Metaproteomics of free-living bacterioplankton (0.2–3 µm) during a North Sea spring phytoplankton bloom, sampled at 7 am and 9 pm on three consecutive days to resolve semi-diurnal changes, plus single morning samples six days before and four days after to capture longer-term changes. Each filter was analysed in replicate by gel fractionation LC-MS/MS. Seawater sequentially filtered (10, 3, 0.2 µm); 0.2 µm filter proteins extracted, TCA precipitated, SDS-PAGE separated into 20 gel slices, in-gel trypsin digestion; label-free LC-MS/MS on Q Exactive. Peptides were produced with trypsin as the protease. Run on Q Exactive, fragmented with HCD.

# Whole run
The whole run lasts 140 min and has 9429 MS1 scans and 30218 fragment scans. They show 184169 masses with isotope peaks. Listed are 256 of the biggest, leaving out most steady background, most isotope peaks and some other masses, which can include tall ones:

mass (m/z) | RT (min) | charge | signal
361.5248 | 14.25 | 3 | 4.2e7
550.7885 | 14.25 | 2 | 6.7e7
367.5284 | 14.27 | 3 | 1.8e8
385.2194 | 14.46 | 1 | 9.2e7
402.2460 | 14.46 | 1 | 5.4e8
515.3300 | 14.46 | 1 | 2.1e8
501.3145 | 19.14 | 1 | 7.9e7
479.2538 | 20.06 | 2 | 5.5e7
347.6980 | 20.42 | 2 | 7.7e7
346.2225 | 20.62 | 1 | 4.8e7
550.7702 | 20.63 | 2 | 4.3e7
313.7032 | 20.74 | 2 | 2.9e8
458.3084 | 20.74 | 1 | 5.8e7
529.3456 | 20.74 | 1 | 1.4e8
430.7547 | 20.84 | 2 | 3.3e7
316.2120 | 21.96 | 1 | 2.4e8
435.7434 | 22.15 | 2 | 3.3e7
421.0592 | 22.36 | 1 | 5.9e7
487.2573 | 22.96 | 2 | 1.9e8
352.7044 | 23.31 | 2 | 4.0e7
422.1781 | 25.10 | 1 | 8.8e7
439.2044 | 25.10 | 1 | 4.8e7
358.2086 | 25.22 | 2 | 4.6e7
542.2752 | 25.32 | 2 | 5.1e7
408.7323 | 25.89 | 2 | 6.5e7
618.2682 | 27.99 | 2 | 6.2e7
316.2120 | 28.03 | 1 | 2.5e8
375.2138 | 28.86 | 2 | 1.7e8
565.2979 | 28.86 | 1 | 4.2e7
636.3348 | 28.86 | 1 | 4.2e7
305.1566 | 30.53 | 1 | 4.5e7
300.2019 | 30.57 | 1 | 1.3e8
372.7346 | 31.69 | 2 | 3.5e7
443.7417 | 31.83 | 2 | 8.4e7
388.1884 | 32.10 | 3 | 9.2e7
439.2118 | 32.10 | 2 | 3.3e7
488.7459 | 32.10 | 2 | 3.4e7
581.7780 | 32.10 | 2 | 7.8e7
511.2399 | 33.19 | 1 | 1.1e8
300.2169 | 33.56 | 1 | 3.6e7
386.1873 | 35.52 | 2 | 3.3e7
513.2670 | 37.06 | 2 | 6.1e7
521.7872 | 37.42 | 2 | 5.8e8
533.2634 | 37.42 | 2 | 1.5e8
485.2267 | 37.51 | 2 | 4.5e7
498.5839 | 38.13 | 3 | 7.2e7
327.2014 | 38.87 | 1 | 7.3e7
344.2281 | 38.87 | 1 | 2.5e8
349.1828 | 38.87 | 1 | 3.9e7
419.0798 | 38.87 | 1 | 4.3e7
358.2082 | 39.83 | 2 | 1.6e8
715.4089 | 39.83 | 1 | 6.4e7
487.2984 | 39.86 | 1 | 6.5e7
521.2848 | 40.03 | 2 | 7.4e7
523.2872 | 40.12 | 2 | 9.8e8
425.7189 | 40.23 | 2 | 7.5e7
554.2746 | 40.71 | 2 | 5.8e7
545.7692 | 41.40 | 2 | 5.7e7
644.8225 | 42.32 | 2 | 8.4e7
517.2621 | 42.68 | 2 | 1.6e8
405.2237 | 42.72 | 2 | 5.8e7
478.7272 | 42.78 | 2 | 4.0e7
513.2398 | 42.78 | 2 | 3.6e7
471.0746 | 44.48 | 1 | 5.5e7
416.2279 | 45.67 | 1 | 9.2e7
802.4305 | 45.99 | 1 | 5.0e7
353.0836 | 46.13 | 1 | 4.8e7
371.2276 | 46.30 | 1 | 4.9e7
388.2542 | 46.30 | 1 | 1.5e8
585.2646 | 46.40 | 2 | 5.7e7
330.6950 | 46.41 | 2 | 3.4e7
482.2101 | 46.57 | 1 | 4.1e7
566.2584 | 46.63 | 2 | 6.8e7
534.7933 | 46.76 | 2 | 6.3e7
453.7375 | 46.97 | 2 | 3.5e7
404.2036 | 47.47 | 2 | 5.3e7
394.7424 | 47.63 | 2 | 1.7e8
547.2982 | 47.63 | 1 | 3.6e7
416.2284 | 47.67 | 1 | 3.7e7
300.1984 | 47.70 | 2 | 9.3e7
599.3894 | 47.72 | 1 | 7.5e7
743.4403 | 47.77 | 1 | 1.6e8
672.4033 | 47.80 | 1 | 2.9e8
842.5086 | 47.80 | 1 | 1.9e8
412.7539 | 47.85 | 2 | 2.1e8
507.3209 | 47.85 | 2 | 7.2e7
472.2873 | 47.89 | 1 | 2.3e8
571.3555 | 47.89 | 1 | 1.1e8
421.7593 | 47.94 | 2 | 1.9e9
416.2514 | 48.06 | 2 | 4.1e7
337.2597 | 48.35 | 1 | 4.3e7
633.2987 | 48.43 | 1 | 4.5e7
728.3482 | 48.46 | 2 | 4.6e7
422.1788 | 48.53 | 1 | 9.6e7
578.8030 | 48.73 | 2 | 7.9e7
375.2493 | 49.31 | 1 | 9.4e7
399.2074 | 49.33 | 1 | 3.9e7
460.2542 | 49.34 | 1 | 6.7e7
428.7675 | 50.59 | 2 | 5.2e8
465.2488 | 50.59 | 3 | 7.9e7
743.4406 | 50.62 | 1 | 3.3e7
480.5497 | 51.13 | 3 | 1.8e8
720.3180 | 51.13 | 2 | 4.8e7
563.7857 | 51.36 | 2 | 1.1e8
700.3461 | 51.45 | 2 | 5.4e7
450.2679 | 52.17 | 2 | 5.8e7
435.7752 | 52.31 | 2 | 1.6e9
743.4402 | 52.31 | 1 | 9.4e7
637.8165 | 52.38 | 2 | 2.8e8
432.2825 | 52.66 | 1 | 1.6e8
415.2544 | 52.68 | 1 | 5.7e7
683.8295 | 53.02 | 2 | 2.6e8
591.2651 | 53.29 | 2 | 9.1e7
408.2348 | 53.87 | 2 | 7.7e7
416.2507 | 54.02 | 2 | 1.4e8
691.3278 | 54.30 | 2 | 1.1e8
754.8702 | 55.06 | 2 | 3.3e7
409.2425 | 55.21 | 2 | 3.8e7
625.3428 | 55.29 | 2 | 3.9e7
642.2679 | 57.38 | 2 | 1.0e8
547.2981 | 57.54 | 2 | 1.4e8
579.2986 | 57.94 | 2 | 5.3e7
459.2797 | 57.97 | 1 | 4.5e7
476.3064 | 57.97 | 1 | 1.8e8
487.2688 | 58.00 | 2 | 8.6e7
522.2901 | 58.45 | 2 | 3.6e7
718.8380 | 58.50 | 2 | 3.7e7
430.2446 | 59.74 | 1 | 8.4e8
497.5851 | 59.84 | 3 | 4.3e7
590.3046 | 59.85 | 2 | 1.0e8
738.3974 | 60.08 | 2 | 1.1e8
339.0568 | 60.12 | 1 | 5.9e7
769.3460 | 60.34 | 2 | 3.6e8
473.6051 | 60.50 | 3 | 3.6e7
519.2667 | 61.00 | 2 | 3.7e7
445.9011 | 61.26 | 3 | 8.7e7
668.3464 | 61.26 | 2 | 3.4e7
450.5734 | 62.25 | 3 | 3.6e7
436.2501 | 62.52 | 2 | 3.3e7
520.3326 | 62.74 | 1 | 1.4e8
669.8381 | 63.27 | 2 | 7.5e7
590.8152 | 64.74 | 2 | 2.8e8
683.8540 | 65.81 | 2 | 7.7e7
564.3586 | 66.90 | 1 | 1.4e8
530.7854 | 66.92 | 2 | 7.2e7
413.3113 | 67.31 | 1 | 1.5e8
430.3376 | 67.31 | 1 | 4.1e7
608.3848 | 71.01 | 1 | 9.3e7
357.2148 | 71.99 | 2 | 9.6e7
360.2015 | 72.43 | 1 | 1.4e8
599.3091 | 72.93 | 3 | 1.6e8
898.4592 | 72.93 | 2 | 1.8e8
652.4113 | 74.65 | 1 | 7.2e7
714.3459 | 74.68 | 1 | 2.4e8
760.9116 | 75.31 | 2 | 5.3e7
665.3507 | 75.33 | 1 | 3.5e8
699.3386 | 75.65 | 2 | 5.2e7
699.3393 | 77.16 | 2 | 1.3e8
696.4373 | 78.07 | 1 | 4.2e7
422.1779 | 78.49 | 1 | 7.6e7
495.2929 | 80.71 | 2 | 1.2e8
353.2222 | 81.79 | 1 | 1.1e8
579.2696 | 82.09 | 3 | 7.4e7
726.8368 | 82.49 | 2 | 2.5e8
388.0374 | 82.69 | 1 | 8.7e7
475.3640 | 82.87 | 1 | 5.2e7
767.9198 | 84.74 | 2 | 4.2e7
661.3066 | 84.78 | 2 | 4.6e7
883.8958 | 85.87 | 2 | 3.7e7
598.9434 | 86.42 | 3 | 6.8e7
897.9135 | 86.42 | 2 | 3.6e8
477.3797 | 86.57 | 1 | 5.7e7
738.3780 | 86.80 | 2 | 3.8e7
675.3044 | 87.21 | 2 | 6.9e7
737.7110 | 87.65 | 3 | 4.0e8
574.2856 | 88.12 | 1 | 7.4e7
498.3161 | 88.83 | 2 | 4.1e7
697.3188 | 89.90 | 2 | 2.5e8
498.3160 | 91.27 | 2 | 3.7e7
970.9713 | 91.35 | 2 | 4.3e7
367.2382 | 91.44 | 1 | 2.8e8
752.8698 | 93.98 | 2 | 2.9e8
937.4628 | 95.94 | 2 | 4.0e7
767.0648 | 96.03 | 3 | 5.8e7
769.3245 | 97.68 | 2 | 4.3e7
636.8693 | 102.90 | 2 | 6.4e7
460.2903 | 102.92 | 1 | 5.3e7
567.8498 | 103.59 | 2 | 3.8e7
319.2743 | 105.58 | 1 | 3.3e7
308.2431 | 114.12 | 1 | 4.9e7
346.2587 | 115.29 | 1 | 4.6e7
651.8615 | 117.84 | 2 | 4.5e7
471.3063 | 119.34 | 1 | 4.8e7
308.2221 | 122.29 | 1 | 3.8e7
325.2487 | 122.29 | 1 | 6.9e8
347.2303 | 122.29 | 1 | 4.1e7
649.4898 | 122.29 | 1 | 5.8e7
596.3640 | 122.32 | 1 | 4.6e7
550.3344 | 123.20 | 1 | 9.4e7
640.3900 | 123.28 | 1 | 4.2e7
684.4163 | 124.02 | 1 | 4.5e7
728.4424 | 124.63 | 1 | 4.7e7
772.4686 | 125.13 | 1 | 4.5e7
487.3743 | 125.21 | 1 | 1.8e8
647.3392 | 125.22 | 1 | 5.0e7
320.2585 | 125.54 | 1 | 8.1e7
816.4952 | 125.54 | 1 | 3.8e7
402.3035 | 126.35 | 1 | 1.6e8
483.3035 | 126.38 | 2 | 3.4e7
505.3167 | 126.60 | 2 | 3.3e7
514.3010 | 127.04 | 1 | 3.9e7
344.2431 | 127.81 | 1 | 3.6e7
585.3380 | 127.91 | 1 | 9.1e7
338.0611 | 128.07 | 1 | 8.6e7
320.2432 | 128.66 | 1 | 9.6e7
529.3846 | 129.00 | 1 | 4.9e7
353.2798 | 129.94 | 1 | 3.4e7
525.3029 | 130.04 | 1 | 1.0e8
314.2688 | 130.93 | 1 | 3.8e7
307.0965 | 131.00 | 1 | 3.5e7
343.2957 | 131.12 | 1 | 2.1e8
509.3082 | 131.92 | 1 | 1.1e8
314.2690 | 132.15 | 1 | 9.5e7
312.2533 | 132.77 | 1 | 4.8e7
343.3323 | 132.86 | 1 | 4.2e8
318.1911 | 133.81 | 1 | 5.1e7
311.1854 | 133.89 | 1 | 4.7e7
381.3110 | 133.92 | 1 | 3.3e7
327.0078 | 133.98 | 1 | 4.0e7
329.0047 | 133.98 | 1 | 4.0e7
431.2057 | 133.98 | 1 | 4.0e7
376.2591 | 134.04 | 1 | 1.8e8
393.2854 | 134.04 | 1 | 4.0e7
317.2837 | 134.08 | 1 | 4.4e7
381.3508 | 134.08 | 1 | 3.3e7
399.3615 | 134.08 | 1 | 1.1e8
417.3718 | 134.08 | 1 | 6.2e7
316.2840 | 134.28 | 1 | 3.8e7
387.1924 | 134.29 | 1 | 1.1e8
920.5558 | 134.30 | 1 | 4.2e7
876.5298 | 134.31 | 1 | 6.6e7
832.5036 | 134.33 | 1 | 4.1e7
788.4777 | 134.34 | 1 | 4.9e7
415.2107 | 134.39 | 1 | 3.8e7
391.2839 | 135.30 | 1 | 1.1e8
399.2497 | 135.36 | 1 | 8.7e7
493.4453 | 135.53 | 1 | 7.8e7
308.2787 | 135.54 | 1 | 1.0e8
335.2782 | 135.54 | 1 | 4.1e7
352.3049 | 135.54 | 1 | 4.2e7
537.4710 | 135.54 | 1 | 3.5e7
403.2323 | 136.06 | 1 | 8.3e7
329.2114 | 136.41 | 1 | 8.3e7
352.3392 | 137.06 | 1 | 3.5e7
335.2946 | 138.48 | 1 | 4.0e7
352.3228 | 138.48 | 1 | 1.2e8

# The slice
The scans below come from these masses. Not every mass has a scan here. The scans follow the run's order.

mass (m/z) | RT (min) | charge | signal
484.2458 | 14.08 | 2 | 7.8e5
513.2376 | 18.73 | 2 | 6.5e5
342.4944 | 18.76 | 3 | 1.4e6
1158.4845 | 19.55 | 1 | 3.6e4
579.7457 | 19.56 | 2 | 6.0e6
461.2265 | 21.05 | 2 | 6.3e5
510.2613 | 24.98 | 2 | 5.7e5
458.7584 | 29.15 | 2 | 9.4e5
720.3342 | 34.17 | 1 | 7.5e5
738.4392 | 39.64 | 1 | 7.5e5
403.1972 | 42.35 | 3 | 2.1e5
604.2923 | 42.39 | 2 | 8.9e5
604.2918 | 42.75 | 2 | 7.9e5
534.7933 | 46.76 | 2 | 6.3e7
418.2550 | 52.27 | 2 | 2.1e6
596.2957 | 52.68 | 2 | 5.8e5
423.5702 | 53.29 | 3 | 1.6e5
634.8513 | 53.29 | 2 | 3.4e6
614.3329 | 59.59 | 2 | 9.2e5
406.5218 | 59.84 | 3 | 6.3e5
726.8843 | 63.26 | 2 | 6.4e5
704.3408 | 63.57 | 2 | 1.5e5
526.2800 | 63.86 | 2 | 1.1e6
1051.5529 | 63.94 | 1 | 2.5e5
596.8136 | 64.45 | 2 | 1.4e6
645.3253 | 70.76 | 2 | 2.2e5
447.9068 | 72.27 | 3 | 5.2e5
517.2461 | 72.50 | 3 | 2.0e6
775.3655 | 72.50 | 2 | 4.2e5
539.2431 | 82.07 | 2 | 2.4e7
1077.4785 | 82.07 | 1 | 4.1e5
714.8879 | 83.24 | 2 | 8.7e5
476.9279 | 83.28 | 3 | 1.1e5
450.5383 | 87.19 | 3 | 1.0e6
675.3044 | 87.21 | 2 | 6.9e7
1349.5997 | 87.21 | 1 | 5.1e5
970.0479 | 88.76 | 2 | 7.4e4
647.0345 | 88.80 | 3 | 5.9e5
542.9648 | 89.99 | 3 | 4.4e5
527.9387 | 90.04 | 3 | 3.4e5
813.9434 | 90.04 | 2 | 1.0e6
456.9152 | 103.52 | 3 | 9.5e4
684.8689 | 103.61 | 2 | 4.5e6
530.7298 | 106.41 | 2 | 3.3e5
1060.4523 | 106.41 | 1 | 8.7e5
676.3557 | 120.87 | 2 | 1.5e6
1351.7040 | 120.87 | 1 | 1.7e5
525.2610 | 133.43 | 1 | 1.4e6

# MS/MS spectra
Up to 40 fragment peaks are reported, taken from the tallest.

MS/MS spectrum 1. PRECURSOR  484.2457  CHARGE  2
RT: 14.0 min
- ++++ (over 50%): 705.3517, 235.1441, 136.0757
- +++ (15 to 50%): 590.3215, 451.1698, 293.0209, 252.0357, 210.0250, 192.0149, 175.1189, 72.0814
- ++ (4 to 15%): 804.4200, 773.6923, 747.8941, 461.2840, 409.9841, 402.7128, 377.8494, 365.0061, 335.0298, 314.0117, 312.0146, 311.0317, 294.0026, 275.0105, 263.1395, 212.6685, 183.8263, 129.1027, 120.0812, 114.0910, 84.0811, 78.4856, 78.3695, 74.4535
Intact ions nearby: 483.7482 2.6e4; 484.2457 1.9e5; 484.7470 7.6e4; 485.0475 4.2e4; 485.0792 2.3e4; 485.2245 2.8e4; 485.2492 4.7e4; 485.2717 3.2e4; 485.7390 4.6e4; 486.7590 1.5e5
Identified fragments: no assignments
Proposed sequence: unidentified

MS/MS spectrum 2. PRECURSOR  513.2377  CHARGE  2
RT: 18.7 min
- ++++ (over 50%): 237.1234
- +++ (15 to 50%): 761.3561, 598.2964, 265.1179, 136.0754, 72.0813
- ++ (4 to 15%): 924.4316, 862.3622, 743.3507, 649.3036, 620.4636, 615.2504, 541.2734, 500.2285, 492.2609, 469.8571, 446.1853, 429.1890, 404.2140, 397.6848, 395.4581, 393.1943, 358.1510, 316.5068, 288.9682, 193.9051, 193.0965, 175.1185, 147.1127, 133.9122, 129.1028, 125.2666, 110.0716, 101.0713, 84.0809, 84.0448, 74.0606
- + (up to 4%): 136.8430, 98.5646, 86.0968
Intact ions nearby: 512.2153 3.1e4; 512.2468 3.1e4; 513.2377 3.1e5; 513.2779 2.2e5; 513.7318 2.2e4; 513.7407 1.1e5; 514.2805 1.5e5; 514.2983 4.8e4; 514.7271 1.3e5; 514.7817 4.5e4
Identified fragments: 237.12 = a2; 761.36 = y7; 136.08 = imm(Y); 598.30 = y6; 265.12 = b2; 404.21 = y4; 129.10 = y1-18; 110.07 = imm(H); 74.06 = a1; 429.19 = int. YGHA; 84.08 = imm(K-17); 147.11 = y1; 541.27 = y5; 358.15 = int. YGH; 743.35 = y7-18
Proposed sequence: TYYGHAADK [0.99]

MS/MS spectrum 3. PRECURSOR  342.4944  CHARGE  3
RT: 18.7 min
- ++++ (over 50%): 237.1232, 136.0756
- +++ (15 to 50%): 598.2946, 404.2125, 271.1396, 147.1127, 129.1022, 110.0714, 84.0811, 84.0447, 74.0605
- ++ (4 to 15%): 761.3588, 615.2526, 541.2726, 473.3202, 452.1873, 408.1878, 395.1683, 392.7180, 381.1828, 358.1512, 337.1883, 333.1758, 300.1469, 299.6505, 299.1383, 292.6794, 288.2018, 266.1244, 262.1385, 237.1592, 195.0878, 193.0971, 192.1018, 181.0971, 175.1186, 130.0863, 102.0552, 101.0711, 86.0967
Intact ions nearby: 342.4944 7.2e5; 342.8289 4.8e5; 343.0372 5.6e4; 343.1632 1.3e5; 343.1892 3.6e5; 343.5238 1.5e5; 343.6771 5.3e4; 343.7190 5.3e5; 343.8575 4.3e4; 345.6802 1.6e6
Same neutral mass as scan 2, in a different charge state and at about the same time. Recurring here: scan 2's y1, y4, y5, y6 and y7.
Identified fragments: 136.08 = imm(Y); 237.12 = a2; 74.06 = y1^2; 84.08 = imm(K-17); 129.10 = y1-18; 598.29 = y6; 147.11 = y1; 110.07 = imm(H); 271.14 = y5^2; 404.21 = y4; 130.09 = y1-17; 381.18 = y7^2; 358.15 = int. YGH; 299.65 = y6^2; 266.12 = int. GHA; 195.09 = int. GH; 262.14 = y2; 761.36 = y7; 395.17 = int. HAAD; 541.27 = y5; 333.18 = y3
Proposed sequence: TYYGHAADK [0.99]

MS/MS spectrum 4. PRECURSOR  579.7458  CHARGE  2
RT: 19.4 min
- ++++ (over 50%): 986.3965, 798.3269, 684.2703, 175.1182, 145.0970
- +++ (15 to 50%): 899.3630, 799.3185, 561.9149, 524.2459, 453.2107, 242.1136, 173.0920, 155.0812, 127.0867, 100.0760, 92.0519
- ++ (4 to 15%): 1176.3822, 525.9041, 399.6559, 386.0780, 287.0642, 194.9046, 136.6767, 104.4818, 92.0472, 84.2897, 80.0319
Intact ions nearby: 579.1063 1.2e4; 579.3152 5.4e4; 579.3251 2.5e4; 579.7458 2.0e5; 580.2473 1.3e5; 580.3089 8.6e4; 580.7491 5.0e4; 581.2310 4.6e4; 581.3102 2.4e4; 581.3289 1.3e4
Identified fragments: 986.40 = y8; 145.10 = a2; 175.12 = y1; 798.33 = y6; 684.27 = y5; 173.09 = b2; 524.25 = y4; 453.21 = y3; 899.36 = y7; 155.08 = b2-18; 242.11 = b3-18; 399.66 = y6^2
Proposed sequence: ATSTNC[+57.0215]AYDR [0.99]

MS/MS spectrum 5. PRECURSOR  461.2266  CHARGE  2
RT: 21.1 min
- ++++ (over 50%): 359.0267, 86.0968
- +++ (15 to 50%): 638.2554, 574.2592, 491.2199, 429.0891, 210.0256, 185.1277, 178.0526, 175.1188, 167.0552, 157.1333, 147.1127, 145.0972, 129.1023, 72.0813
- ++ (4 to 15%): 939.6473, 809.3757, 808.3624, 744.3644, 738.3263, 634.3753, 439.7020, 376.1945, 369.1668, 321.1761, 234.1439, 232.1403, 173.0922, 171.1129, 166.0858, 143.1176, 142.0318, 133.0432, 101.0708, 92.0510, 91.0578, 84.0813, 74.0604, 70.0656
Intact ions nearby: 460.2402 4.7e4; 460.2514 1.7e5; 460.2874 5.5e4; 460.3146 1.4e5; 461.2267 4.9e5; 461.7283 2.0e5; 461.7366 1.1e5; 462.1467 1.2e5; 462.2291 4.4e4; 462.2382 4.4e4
Identified fragments: 86.10 = imm(L/I); 72.08 = imm(V); 185.13 = b2; 638.26 = y5; 157.13 = a2; 491.22 = y4; 175.12 = y1; 574.26 = y5-64; 376.19 = y3; 744.36 = y7-64; 808.36 = y7; 369.17 = y6^2
Proposed sequence: IAVM[+15.9949]DSNR [0.95]

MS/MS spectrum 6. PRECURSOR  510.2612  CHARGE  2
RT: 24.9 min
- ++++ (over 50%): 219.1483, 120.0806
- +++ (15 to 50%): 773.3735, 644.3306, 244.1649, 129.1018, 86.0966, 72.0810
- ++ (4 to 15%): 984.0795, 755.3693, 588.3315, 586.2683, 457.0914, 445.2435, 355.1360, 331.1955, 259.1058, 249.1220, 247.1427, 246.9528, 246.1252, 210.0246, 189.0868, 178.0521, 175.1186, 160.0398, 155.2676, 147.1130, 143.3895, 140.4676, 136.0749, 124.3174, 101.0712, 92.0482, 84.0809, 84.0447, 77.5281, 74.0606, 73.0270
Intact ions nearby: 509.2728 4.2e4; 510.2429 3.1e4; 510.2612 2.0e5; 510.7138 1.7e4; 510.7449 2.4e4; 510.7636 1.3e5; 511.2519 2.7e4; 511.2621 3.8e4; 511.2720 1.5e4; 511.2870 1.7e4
Identified fragments: no assignments
Proposed sequence: not identified

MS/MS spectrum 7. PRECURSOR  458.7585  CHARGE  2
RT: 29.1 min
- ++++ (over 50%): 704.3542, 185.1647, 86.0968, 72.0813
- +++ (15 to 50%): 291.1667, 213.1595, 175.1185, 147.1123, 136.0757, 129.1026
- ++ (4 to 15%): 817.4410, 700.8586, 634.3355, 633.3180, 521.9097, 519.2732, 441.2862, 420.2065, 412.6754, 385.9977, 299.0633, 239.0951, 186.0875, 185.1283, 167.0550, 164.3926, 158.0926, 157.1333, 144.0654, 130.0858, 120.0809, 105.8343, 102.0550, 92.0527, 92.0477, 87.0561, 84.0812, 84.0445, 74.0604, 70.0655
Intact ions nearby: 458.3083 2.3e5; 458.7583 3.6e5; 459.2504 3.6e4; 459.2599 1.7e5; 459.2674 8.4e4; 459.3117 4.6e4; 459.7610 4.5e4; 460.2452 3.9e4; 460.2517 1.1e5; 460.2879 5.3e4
Identified fragments: 72.08 = imm(V); 86.10 = imm(L/I); 185.16 = a2; 704.35 = y7; 213.16 = b2; 129.10 = y1-18; 291.17 = y3; 147.11 = y1; 84.08 = imm(K-17); 817.44 = y8; 157.13 = int. LA-28; 420.21 = y4; 185.13 = int. LA; 633.32 = y6; 186.09 = int. AN; 519.27 = y5; 102.06 = imm(E); 130.09 = y1-17; 158.09 = int. AN-28; 84.04 = imm(E-18); 87.06 = imm(N)
Proposed sequence: VLANVESGK [0.99]

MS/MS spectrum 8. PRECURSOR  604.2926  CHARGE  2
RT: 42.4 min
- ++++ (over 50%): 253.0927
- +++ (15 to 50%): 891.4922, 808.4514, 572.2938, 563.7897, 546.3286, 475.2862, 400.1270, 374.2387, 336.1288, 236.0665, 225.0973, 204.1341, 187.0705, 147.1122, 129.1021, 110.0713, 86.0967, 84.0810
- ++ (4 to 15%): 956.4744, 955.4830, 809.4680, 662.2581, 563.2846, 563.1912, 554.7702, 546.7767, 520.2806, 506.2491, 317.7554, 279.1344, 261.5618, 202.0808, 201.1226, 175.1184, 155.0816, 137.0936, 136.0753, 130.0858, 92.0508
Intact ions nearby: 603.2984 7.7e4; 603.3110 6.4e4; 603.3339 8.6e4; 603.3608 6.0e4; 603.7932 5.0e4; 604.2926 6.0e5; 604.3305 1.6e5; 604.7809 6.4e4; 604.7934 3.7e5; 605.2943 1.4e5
Identified fragments: 253.09 = b2; 86.10 = imm(L/I); 204.13 = y2; 129.10 = y1-18; 808.45 = y8; 546.33 = y6; 84.08 = imm(K-17); 225.10 = a2; 891.49 = y9-64; 110.07 = imm(H); 336.13 = b3-64; 572.29 = precursor-64^2; 400.13 = b3; 475.29 = y5; 147.11 = y1; 374.24 = y4; 130.09 = y1-17; 955.48 = y9; 662.26 = b5; 546.78 = y10^2; 563.19 = b4; 136.08 = imm(Y)
Proposed sequence: DHM[+15.9949]YVATGLGK [0.99]

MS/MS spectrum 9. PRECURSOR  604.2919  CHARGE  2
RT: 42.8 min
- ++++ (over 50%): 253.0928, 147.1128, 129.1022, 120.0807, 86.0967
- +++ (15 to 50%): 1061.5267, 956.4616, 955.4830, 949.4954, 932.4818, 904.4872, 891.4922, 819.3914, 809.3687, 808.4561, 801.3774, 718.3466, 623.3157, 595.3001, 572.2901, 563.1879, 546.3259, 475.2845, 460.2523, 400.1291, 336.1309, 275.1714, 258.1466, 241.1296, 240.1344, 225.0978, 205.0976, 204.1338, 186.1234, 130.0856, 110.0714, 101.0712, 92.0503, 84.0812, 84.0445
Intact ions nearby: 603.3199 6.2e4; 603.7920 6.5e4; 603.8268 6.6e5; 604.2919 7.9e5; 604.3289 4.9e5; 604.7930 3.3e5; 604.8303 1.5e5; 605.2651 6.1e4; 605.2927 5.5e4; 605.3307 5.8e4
Same precursor as scan 8 and at about the same time. The peaks in common include scan 8's b3, b4, y1, y2, y5, y6, y8 and y9.
Identified fragments: 253.09 = b2; 129.10 = y1-18; 86.10 = imm(L/I); 147.11 = y1; 84.08 = imm(K-17); 130.09 = y1-17; 204.13 = y2; 572.29 = precursor-64^2; 808.46 = y8; 891.49 = y9-64; 186.12 = y2-18; 400.13 = b3; 563.19 = b4; 475.28 = y5; 336.13 = b3-64; 546.33 = y6; 110.07 = imm(H); 955.48 = y9; 225.10 = a2
Proposed sequence: DHM[+15.9949]YVATGLGK [0.99]

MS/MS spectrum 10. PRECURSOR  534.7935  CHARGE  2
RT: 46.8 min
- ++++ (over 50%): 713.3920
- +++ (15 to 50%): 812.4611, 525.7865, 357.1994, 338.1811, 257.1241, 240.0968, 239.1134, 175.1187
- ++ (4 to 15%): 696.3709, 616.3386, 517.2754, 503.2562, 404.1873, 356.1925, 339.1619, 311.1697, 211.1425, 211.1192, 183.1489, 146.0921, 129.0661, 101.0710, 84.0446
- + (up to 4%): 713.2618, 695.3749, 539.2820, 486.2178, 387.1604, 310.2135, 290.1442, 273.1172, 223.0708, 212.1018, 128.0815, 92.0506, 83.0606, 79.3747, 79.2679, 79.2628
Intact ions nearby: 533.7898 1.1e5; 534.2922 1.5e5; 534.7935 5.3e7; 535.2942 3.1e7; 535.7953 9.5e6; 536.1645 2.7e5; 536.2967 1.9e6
Identified fragments: 713.39 = y6; 239.11 = b2-18; 240.10 = b2-17; 357.20 = y6^2; 812.46 = y7; 257.12 = b2; 525.79 = precursor-18^2; 175.12 = y1; 338.18 = b3-18; 503.26 = y4; 183.15 = int. PL-28; 616.34 = y5; 211.14 = int. PL; 404.19 = y3; 101.07 = a1; 356.19 = b3; 339.16 = b3-17; 696.37 = y6-17; 84.04 = imm(Q-17); 387.16 = y3-17; 273.12 = y2-17; 539.28 = int. PLVND; 290.14 = y2; 695.37 = y6-18; 310.21 = int. VPL
Proposed sequence: QQVPLVNDR [0.99]

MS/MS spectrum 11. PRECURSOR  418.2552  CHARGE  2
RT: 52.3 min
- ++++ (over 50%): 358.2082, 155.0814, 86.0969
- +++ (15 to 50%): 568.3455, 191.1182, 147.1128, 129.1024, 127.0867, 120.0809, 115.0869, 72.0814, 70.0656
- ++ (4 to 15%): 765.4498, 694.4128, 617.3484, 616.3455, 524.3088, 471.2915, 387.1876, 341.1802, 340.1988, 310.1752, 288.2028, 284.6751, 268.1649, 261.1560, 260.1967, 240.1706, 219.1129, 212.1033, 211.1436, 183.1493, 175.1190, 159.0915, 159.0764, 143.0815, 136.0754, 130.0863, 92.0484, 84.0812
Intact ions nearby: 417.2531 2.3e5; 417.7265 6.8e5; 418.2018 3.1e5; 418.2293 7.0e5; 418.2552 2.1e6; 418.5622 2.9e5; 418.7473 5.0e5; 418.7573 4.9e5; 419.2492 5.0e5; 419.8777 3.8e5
Identified fragments: 155.08 = b2; 358.21 = y3; 86.10 = imm(L/I); 127.09 = a2; 568.35 = y5; 70.07 = imm(P); 129.10 = y1-18; 147.11 = y1; 240.17 = a3; 212.10 = int. PN; 261.16 = y2; 183.15 = int. PI-28; 84.08 = imm(K-17); 130.09 = y1-17; 340.20 = y3-18; 341.18 = y3-17; 268.16 = b3; 211.14 = int. PI; 471.29 = y4; 284.68 = y5^2
Proposed sequence: GPIPLPNK [0.90]

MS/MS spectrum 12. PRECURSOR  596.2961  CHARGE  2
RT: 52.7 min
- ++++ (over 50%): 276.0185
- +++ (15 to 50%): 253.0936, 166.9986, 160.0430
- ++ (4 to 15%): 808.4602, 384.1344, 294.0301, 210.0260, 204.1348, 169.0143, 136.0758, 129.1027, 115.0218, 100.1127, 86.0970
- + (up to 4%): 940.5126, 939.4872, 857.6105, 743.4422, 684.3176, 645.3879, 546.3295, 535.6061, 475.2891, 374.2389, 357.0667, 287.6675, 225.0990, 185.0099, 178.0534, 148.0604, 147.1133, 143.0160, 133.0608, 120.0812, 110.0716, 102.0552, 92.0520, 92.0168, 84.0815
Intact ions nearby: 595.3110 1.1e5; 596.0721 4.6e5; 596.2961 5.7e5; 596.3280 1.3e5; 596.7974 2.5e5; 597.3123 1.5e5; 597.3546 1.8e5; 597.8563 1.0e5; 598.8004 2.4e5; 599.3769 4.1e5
Relative to scan 9, the neutral mass is about 15.99 Da lighter. The peaks in common include that scan's b2, y1, y2, y5, y6 and y8. Shifted by that mass: scan 9's b3 to 384.13, y9 to 939.49.
Identified fragments: 253.09 = b2; 86.10 = imm(L/I); 129.10 = y1-18; 204.13 = y2; 384.13 = b3; 808.46 = y8; 136.08 = imm(Y); 147.11 = y1; 84.08 = imm(K-17); 374.24 = y4; 225.10 = a2; 110.07 = imm(H); 546.33 = y6; 939.49 = y9; 645.39 = y7; 475.29 = y5
Proposed sequence: DHMYVATGLGK [0.99]

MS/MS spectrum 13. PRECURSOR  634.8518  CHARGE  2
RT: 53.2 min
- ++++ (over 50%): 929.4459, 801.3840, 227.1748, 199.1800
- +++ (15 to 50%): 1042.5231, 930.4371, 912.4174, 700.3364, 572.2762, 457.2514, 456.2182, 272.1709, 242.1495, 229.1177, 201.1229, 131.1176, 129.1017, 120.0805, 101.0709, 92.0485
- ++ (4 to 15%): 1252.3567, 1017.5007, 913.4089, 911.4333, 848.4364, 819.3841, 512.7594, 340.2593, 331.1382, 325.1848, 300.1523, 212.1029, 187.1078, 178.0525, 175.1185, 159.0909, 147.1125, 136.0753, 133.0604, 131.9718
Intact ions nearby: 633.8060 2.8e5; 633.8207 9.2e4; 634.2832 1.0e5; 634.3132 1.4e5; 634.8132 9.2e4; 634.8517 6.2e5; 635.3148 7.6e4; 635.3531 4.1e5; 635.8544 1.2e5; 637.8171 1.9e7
Identified fragments: 227.17 = b2; 801.38 = y7; 929.45 = y8; 199.18 = a2; 1042.52 = y9; 700.34 = y6; 912.42 = y8-17; 572.28 = y5; 457.25 = y4; 242.15 = int. IQ; 272.17 = y2; 101.07 = imm(Q); 456.22 = y8-18^2; 212.10 = int. NP; 911.43 = y8-18; 512.76 = y9-18^2; 175.12 = y1; 340.26 = b3
Proposed sequence: LLIQTQDANPR [0.99]

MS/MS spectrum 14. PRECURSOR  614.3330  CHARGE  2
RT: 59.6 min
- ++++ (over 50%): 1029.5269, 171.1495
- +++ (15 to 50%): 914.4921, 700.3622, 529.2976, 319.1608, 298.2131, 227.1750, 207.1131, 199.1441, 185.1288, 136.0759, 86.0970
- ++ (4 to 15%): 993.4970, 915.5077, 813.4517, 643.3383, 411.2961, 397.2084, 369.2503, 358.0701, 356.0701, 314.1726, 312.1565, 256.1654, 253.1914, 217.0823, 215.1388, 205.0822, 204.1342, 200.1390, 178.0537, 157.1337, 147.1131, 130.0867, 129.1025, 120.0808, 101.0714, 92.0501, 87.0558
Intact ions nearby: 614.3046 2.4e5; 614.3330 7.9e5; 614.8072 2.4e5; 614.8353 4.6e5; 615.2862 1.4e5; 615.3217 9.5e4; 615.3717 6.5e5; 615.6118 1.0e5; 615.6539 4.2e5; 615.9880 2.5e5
Identified fragments: 171.15 = a2; 1029.53 = y10; 86.10 = imm(L/I); 700.36 = y7; 529.30 = y5; 199.14 = b2; 319.16 = y3; 914.49 = y9; 129.10 = y1-18; 813.45 = y8; 204.13 = y2; 217.08 = int. DT; 397.21 = b4-18; 147.11 = y1; 130.09 = y1-17; 314.17 = b3; 87.06 = imm(N); 215.14 = int. TL; 643.34 = y6
Proposed sequence: VVDTLGNPIDGK [0.99]

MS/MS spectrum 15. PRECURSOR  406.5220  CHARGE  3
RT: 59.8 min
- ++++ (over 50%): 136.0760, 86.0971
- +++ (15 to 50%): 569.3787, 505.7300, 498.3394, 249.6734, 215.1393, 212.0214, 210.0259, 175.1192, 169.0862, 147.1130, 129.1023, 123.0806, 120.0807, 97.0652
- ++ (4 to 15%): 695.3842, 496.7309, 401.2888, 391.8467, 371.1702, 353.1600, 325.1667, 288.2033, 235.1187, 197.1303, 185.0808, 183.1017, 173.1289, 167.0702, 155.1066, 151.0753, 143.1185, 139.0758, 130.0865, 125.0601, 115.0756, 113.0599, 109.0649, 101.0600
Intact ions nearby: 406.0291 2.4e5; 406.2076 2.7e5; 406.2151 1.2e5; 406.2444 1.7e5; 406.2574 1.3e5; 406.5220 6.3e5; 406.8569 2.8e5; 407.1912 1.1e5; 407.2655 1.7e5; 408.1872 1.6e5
Identified fragments: no assignments
Proposed sequence: not identified

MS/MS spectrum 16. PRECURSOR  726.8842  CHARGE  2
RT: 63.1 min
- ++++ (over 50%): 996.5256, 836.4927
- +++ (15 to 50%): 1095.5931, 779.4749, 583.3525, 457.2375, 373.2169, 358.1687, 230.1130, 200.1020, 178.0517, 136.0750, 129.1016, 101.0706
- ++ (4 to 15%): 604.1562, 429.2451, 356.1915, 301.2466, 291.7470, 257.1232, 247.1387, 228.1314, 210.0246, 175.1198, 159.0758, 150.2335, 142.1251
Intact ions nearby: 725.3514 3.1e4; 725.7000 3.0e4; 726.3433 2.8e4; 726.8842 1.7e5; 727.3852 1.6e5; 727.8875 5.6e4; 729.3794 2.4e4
Identified fragments: 996.53 = y9; 836.49 = y8; 583.35 = y5; 1095.59 = y10; 358.17 = b4; 779.47 = y7; 373.22 = y3; 457.24 = b5; 230.11 = b3; 200.10 = int. AQ; 101.07 = imm(Q); 228.13 = int. QV; 356.19 = y3-17; 429.25 = a5; 159.08 = b2; 257.12 = int. GAQ; 175.12 = y1
Proposed sequence: TGAQVC[+57.0215]GPVPLPTR [0.99]

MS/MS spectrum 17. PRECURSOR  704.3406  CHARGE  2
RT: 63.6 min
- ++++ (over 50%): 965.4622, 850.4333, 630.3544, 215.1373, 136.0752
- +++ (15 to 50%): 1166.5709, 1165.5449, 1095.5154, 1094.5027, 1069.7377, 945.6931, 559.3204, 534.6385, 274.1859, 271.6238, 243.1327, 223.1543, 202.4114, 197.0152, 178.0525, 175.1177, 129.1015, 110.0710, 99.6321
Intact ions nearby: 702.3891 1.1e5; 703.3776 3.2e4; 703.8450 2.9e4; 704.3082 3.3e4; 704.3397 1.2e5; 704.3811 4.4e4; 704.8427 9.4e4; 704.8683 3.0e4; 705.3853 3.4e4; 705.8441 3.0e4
Identified fragments: 215.14 = a2; 850.43 = y8; 136.08 = imm(Y); 965.46 = y9; 630.35 = y6; 1165.54 = y11; 175.12 = y1; 559.32 = y5; 1095.52 = y10 M+1; 1094.50 = y10; 243.13 = b2; 274.19 = y2
Proposed sequence: ELAEDGYAGVEVR [0.99]

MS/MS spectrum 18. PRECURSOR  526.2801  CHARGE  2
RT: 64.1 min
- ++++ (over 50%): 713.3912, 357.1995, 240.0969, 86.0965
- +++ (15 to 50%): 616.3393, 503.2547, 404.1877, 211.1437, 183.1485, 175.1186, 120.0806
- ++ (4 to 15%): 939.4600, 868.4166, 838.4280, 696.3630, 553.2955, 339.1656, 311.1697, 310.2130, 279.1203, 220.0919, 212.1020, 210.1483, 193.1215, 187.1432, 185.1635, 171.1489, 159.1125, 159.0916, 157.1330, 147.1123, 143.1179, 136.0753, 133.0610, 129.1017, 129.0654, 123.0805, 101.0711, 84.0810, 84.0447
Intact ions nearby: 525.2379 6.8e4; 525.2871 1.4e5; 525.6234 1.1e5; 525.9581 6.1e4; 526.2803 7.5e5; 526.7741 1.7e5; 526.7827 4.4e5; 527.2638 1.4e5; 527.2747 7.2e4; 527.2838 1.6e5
Compared with scan 10, this peptide measures about 17.03 Da lighter. Recurring here: scan 10's y1, y3, y4, y5, y6 and y6^2. Moved by the same mass: that scan's b2 to 240.10, b3 to 339.17.
Identified fragments: 713.39 = y6; 357.20 = y6^2; 240.10 = b2; 86.10 = imm(L/I); 503.25 = y4; 183.15 = int. PL-28; 616.34 = y5; 175.12 = y1; 404.19 = y3; 211.14 = int. PL; 212.10 = a2; 84.04 = a1; 339.17 = b3; 696.36 = y6-17; 311.17 = a3; 101.07 = imm(Q); 310.21 = int. VPL
Proposed sequence: [-17.0265]-QQVPLVNDR [0.99]

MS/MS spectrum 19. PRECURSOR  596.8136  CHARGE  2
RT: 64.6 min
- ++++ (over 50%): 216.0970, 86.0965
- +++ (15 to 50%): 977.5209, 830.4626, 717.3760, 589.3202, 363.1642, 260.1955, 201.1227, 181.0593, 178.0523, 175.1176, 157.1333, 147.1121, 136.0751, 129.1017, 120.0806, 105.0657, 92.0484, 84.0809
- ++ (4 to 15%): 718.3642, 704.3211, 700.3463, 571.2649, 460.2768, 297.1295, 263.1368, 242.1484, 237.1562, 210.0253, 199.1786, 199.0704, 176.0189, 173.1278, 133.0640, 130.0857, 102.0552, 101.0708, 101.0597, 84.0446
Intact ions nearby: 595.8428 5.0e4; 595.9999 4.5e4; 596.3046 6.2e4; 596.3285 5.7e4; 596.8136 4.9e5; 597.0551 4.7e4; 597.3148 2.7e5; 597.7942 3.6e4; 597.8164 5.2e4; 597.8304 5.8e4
Identified fragments: 216.10 = b2; 86.10 = imm(L/I); 977.52 = y8; 120.08 = imm(F); 830.46 = y7; 147.11 = y1; 129.10 = y1-18; 363.16 = b3; 260.20 = y2; 717.38 = y6; 589.32 = y5; 84.08 = imm(K-17); 199.07 = b2-17; 101.07 = imm(Q); 460.28 = y4; 84.04 = imm(E-18); 242.15 = int. LQ; 700.35 = y6-17; 130.09 = y1-17; 102.06 = imm(E)
Proposed sequence: SQFLQEAEIK [0.99]

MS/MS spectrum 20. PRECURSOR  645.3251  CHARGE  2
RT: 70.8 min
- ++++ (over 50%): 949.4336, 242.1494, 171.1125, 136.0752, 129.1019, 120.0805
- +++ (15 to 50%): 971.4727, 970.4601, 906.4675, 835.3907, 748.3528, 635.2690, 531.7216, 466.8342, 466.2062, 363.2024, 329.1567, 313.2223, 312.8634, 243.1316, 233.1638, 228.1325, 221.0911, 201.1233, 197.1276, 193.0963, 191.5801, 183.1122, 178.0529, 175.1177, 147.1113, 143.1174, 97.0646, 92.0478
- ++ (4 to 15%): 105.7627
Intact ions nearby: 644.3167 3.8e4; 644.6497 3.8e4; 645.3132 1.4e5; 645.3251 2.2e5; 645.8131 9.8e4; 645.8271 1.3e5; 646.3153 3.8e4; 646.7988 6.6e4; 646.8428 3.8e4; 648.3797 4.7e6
Identified fragments: 949.43 = y7; 171.11 = b2; 242.15 = b3; 835.39 = y6; 635.27 = y4; 748.35 = y5; 175.12 = y1; 143.12 = a2; 228.13 = int. GAV; 466.21 = y7-18^2
Proposed sequence: LGAVNSINWC[+57.0215]R [0.99]

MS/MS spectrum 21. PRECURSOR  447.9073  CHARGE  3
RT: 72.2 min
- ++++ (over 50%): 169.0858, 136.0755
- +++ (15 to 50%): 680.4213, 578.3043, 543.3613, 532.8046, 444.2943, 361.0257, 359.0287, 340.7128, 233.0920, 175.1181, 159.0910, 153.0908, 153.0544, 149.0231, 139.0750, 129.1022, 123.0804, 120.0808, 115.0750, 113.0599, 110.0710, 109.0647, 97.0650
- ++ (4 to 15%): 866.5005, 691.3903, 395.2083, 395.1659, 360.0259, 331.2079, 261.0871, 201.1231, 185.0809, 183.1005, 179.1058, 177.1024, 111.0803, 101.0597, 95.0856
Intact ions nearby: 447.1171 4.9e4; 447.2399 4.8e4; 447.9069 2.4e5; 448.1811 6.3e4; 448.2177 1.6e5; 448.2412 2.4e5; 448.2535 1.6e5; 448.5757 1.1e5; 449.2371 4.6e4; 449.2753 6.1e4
Identified fragments: 136.08 = imm(Y); 680.42 = y6; 543.36 = y5; 444.29 = y4; 340.71 = y6^2; 110.07 = imm(H); 159.09 = imm(W); 175.12 = y1; 532.80 = y9^2; 331.21 = y3; 866.50 = y7; 261.09 = b2-17
Proposed sequence: YNPTWHVIVGR [0.99]

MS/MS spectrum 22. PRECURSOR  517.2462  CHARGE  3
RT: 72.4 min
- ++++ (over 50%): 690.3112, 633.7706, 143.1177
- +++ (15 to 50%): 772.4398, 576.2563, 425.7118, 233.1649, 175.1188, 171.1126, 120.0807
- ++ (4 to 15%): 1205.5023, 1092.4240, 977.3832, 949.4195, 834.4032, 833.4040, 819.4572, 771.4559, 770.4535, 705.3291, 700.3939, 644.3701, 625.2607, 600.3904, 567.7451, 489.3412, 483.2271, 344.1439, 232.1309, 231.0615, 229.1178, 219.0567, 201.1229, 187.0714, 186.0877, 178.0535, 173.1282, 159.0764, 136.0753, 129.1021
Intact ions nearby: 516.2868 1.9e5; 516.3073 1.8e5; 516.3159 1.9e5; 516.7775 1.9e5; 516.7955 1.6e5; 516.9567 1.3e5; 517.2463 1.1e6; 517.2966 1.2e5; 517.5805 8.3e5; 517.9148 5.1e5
Identified fragments: 633.77 = y10^2; 690.31 = y11^2; 143.12 = a2; 576.26 = y9^2; 425.71 = y6^2; 175.12 = y1; 120.08 = imm(F); 171.11 = b2; 201.12 = int. LD-28; 625.26 = y10-17^2; 567.75 = y9-17^2; 187.07 = int. DA; 344.14 = int. LDD; 483.23 = y7^2; 229.12 = int. LD; 159.08 = int. DA-28; 231.06 = int. DD; 705.33 = y5-17
Proposed sequence: GLLDDADQERFDR [0.99]

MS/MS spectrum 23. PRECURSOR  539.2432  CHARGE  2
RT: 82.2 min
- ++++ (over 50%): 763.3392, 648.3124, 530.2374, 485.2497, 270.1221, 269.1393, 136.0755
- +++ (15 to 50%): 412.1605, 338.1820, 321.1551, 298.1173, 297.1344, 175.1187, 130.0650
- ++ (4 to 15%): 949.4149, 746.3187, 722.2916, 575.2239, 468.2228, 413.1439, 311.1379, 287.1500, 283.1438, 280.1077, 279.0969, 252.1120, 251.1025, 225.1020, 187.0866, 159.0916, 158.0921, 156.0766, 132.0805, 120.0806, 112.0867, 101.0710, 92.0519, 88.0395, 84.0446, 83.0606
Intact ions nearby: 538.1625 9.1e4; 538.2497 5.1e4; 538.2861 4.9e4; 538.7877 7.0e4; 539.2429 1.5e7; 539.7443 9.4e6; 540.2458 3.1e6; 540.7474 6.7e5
Identified fragments: 763.34 = y5; 648.31 = y4; 136.08 = imm(Y); 530.24 = precursor-18^2; 485.25 = y3; 175.12 = y1; 338.18 = y2; 298.12 = b2-17; 321.16 = y2-17; 297.13 = b2-18; 412.16 = b3-18; 287.15 = a2; 413.14 = b3-17; 84.04 = imm(Q-17); 251.10 = int. DY-28; 101.07 = a1; 949.41 = y6; 120.08 = imm(F); 283.14 = int. YF-28; 159.09 = imm(W); 158.09 = y1-17; 468.22 = y3-17; 722.29 = b5-18; 88.04 = imm(D); 279.10 = int. DY; 575.22 = b4-18; 311.14 = int. YF; 746.32 = y5-17; 112.09 = imm(R-17)
Proposed sequence: QWDYFYR [0.99]

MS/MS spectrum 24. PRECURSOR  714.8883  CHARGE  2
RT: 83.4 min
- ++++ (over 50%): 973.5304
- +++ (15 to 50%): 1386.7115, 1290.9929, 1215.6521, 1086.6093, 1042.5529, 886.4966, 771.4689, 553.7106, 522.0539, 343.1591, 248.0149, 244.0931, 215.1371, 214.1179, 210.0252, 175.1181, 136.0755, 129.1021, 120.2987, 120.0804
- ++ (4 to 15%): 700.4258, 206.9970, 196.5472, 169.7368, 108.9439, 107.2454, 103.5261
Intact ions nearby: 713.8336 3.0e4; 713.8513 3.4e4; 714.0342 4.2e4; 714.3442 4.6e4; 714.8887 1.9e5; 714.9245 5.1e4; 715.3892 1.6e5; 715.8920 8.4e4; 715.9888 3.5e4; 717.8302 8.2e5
Identified fragments: 973.53 = y9; 214.12 = b2; 1086.61 = y10; 175.12 = y1; 886.50 = y8; 343.16 = b3; 1215.65 = y11; 771.47 = y7; 244.09 = int. NE; 700.43 = y6
Proposed sequence: VNELSDAEVLAIR [0.99]

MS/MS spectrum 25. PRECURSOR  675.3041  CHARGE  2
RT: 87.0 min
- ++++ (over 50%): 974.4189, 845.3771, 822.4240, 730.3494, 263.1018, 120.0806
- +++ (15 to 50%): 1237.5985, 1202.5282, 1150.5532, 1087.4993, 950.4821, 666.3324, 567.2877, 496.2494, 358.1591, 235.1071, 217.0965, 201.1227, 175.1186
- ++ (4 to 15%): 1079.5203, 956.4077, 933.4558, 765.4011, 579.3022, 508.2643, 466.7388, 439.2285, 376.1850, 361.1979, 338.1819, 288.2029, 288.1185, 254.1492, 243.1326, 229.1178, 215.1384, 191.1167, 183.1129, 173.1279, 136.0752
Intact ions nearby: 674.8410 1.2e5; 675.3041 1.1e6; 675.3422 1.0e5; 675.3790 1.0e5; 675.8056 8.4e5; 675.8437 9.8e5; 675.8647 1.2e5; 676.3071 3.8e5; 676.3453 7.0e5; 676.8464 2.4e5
Identified fragments: 120.08 = imm(F); 845.38 = y7; 974.42 = y8; 730.35 = y6; 263.10 = b2; 567.29 = y5; 235.11 = a2; 1087.50 = y9; 496.25 = y4; 175.12 = y1; 1202.53 = y10; 358.16 = int. DLE; 201.12 = int. DL-28; 243.13 = int. LE; 215.14 = int. LE-28; 136.08 = imm(Y); 956.41 = y8-18; 376.19 = b3; 338.18 = y2; 229.12 = int. DL; 439.23 = y3
Proposed sequence: FDLEDYAGTYR [0.99]

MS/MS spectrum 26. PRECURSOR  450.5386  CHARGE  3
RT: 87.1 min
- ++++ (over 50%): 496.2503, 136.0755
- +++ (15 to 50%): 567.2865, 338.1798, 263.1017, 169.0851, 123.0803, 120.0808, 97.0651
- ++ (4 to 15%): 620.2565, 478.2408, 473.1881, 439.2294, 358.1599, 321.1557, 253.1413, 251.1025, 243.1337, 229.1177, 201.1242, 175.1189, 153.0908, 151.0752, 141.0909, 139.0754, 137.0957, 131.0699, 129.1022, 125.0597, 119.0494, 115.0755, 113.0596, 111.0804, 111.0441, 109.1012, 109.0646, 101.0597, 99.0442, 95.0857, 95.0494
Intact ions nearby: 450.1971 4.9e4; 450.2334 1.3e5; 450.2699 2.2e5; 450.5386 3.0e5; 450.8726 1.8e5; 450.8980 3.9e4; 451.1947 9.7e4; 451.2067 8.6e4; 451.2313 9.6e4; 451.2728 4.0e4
The same neutral mass as scan 25, in a different charge state and at about the same time. The peaks in common include that scan's b2, y1, y2, y3, y4 and y5.
Identified fragments: 136.08 = imm(Y); 496.25 = y4; 120.08 = imm(F); 567.29 = y5; 263.10 = b2; 338.18 = y2; 175.12 = y1; 478.24 = y4-18; 358.16 = int. DLE; 439.23 = y3; 321.16 = y2-17; 473.19 = int. DLED; 243.13 = int. LE; 620.26 = b5; 229.12 = int. DL; 201.12 = int. DL-28
Proposed sequence: FDLEDYAGTYR [0.99]

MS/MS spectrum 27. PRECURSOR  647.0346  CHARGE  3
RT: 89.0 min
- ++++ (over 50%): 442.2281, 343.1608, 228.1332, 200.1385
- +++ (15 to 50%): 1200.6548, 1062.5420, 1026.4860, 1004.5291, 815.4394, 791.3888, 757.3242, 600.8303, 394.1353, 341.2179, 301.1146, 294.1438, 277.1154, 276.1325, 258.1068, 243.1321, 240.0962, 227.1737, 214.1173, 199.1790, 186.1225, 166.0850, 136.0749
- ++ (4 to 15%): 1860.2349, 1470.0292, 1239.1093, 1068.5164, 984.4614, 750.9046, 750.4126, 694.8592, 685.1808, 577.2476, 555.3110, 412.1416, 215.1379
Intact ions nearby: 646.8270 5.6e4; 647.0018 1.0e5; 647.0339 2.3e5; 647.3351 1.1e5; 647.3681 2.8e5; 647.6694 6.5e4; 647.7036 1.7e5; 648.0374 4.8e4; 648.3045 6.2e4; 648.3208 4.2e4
Identified fragments: 200.14 = y2-18; 1200.65 = y11; 600.83 = y11^2; 199.18 = a2; 227.17 = b2; 341.22 = b3; 1004.53 = y9; 750.41 = y14^2
Proposed sequence: IINVIGEPVDEKGPIFAK [0.90]

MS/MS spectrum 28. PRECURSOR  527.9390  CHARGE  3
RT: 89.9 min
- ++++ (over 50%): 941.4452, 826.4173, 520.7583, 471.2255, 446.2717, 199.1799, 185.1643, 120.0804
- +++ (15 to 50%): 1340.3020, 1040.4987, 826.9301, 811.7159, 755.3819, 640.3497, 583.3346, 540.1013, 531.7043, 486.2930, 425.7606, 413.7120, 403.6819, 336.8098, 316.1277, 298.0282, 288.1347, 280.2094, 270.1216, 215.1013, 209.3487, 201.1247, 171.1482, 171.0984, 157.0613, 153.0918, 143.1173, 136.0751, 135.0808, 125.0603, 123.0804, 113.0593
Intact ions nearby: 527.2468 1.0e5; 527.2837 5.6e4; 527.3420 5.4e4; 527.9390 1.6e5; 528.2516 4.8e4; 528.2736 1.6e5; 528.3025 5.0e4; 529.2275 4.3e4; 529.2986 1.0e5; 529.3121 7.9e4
Identified fragments: no assignments
Proposed sequence: unknown

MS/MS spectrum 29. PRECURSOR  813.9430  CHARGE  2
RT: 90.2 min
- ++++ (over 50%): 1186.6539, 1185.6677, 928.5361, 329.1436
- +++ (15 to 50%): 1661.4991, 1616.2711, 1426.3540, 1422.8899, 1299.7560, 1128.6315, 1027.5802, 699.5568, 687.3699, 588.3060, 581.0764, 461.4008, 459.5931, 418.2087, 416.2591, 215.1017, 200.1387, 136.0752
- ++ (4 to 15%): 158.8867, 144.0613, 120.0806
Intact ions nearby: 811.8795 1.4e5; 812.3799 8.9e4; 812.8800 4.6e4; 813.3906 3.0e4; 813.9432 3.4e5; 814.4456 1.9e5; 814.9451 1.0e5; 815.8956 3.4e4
Identified fragments: 329.14 = b3; 588.31 = y6; 1128.63 = y11; 1027.58 = y10; 416.26 = y4; 687.37 = y7; 215.10 = b2
Proposed sequence: VDNIGTVLQVGDGIAR [0.99]

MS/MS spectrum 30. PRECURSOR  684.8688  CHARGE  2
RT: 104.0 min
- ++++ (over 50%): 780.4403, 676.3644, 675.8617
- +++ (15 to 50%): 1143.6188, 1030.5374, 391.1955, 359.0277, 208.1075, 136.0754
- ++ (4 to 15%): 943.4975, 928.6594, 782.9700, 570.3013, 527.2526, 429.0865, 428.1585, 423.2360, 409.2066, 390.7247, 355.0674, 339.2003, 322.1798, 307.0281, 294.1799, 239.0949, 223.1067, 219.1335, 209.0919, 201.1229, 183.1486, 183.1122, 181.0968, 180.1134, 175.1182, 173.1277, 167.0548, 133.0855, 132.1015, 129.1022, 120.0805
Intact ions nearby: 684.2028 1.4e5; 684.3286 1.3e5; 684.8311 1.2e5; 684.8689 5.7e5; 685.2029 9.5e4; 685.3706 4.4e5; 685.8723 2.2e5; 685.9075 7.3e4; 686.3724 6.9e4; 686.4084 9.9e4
Identified fragments: 780.44 = y6; 676.36 = precursor-17^2; 675.86 = precursor-18^2; 1143.62 = y9; 208.11 = b2-18; 1030.54 = y8; 136.08 = imm(Y); 943.50 = y7; 409.21 = b4-17; 209.09 = b2-17; 120.08 = imm(F); 570.30 = y4; 183.11 = int. IS-18; 173.13 = int. IS-28; 175.12 = y1; 390.72 = y6^2; 201.12 = int. IS; 322.18 = b3-17; 339.20 = b3; 423.24 = y3
Proposed sequence: QPISYPIFTFR [0.99]

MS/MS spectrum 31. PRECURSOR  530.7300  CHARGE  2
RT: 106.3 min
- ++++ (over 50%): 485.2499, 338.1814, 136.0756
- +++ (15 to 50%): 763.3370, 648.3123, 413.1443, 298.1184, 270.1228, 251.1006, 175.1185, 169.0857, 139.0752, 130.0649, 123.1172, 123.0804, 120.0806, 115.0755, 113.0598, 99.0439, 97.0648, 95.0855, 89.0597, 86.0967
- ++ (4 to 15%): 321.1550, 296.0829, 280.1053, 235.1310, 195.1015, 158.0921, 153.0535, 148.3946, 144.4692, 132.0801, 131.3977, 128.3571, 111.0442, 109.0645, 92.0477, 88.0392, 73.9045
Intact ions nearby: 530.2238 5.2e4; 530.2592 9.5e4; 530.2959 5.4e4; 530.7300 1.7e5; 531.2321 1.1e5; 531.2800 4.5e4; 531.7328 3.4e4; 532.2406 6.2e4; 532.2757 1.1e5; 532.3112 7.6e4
Against scan 23, this peptide measures about 17.03 Da lighter. Recurring here: scan 23's y1, y2, y3, y4 and y5.
Identified fragments: 136.08 = imm(Y); 485.25 = y3; 338.18 = y2; 648.31 = y4; 270.12 = a2; 298.12 = b2; 763.34 = y5; 175.12 = y1; 120.08 = imm(F); 413.14 = b3; 280.11 = b2-18; 158.09 = y1-17; 321.16 = y2-17; 88.04 = imm(D)
Proposed sequence: [-17.0265]-QWDYFYR [0.99]

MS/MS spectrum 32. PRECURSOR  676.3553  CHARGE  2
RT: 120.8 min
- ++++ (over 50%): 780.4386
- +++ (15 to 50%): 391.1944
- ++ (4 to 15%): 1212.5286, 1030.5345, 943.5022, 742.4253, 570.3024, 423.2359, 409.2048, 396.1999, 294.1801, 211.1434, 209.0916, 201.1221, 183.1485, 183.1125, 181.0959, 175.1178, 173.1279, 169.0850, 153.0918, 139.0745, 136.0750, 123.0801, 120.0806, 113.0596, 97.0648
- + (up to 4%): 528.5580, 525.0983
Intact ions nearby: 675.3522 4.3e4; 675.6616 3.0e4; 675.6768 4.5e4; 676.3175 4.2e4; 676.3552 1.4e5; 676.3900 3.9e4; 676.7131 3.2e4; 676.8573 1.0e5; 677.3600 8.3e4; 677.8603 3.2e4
Relative to scan 30, the neutral mass is about 17.03 Da lighter. Recurring here: scan 30's y1, y3, y4, y6 and y7.
Identified fragments: 780.44 = y6; 391.19 = b4-18; 570.30 = y4; 183.11 = int. IS-18; 136.08 = imm(Y); 294.18 = a3; 209.09 = b2; 120.08 = imm(F); 183.15 = int. PI-28; 1030.53 = b9; 423.24 = y3; 409.20 = b4; 943.50 = y7; 211.14 = int. PI; 201.12 = int. IS; 173.13 = int. IS-28; 175.12 = y1; 181.10 = a2
Proposed sequence: [-17.0265]-QPISYPIFTFR [0.99]

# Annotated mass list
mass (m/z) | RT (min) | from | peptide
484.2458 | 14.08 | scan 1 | no label
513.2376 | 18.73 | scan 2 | TYYGHAADK
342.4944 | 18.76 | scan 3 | TYYGHAADK
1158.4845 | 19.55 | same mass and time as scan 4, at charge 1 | ATSTNC[+57.0215]AYDR
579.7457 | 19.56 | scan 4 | ATSTNC[+57.0215]AYDR
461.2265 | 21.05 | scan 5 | IAVM[+15.9949]DSNR
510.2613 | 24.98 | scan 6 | no label
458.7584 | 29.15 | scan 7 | VLANVESGK
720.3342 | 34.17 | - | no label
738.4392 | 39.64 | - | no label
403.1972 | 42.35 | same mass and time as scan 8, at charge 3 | DHM[+15.9949]YVATGLGK
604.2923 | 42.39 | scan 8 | DHM[+15.9949]YVATGLGK
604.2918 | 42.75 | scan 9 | DHM[+15.9949]YVATGLGK
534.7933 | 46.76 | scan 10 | QQVPLVNDR
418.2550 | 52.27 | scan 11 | GPIPLPNK
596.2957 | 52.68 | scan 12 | DHMYVATGLGK
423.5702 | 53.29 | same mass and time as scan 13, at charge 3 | LLIQTQDANPR
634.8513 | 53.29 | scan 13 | LLIQTQDANPR
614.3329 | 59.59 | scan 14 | VVDTLGNPIDGK
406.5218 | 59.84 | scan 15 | no label
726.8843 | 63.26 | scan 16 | TGAQVC[+57.0215]GPVPLPTR
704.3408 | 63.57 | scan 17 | ELAEDGYAGVEVR
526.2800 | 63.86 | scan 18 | [-17.0265]-QQVPLVNDR
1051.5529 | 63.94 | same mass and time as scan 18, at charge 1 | [-17.0265]-QQVPLVNDR
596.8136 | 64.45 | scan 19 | SQFLQEAEIK
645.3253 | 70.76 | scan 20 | LGAVNSINWC[+57.0215]R
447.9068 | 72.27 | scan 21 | YNPTWHVIVGR
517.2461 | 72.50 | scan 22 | GLLDDADQERFDR
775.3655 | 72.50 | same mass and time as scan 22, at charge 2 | GLLDDADQERFDR
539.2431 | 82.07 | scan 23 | QWDYFYR
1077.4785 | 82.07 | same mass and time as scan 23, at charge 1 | QWDYFYR
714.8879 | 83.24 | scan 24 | VNELSDAEVLAIR
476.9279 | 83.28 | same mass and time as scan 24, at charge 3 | VNELSDAEVLAIR
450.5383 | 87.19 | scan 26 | FDLEDYAGTYR
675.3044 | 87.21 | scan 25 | FDLEDYAGTYR
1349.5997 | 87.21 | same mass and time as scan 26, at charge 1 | FDLEDYAGTYR
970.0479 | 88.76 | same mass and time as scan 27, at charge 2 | IINVIGEPVDEKGPIFAK
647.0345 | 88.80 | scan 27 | IINVIGEPVDEKGPIFAK
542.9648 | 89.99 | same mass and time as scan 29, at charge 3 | VDNIGTVLQVGDGIAR
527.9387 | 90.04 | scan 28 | no label
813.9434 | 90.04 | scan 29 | VDNIGTVLQVGDGIAR
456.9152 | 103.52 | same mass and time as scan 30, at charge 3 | QPISYPIFTFR
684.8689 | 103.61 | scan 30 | QPISYPIFTFR
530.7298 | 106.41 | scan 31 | [-17.0265]-QWDYFYR
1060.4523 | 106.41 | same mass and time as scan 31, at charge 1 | [-17.0265]-QWDYFYR
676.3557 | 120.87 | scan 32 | [-17.0265]-QPISYPIFTFR
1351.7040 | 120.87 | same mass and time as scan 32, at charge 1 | [-17.0265]-QPISYPIFTFR
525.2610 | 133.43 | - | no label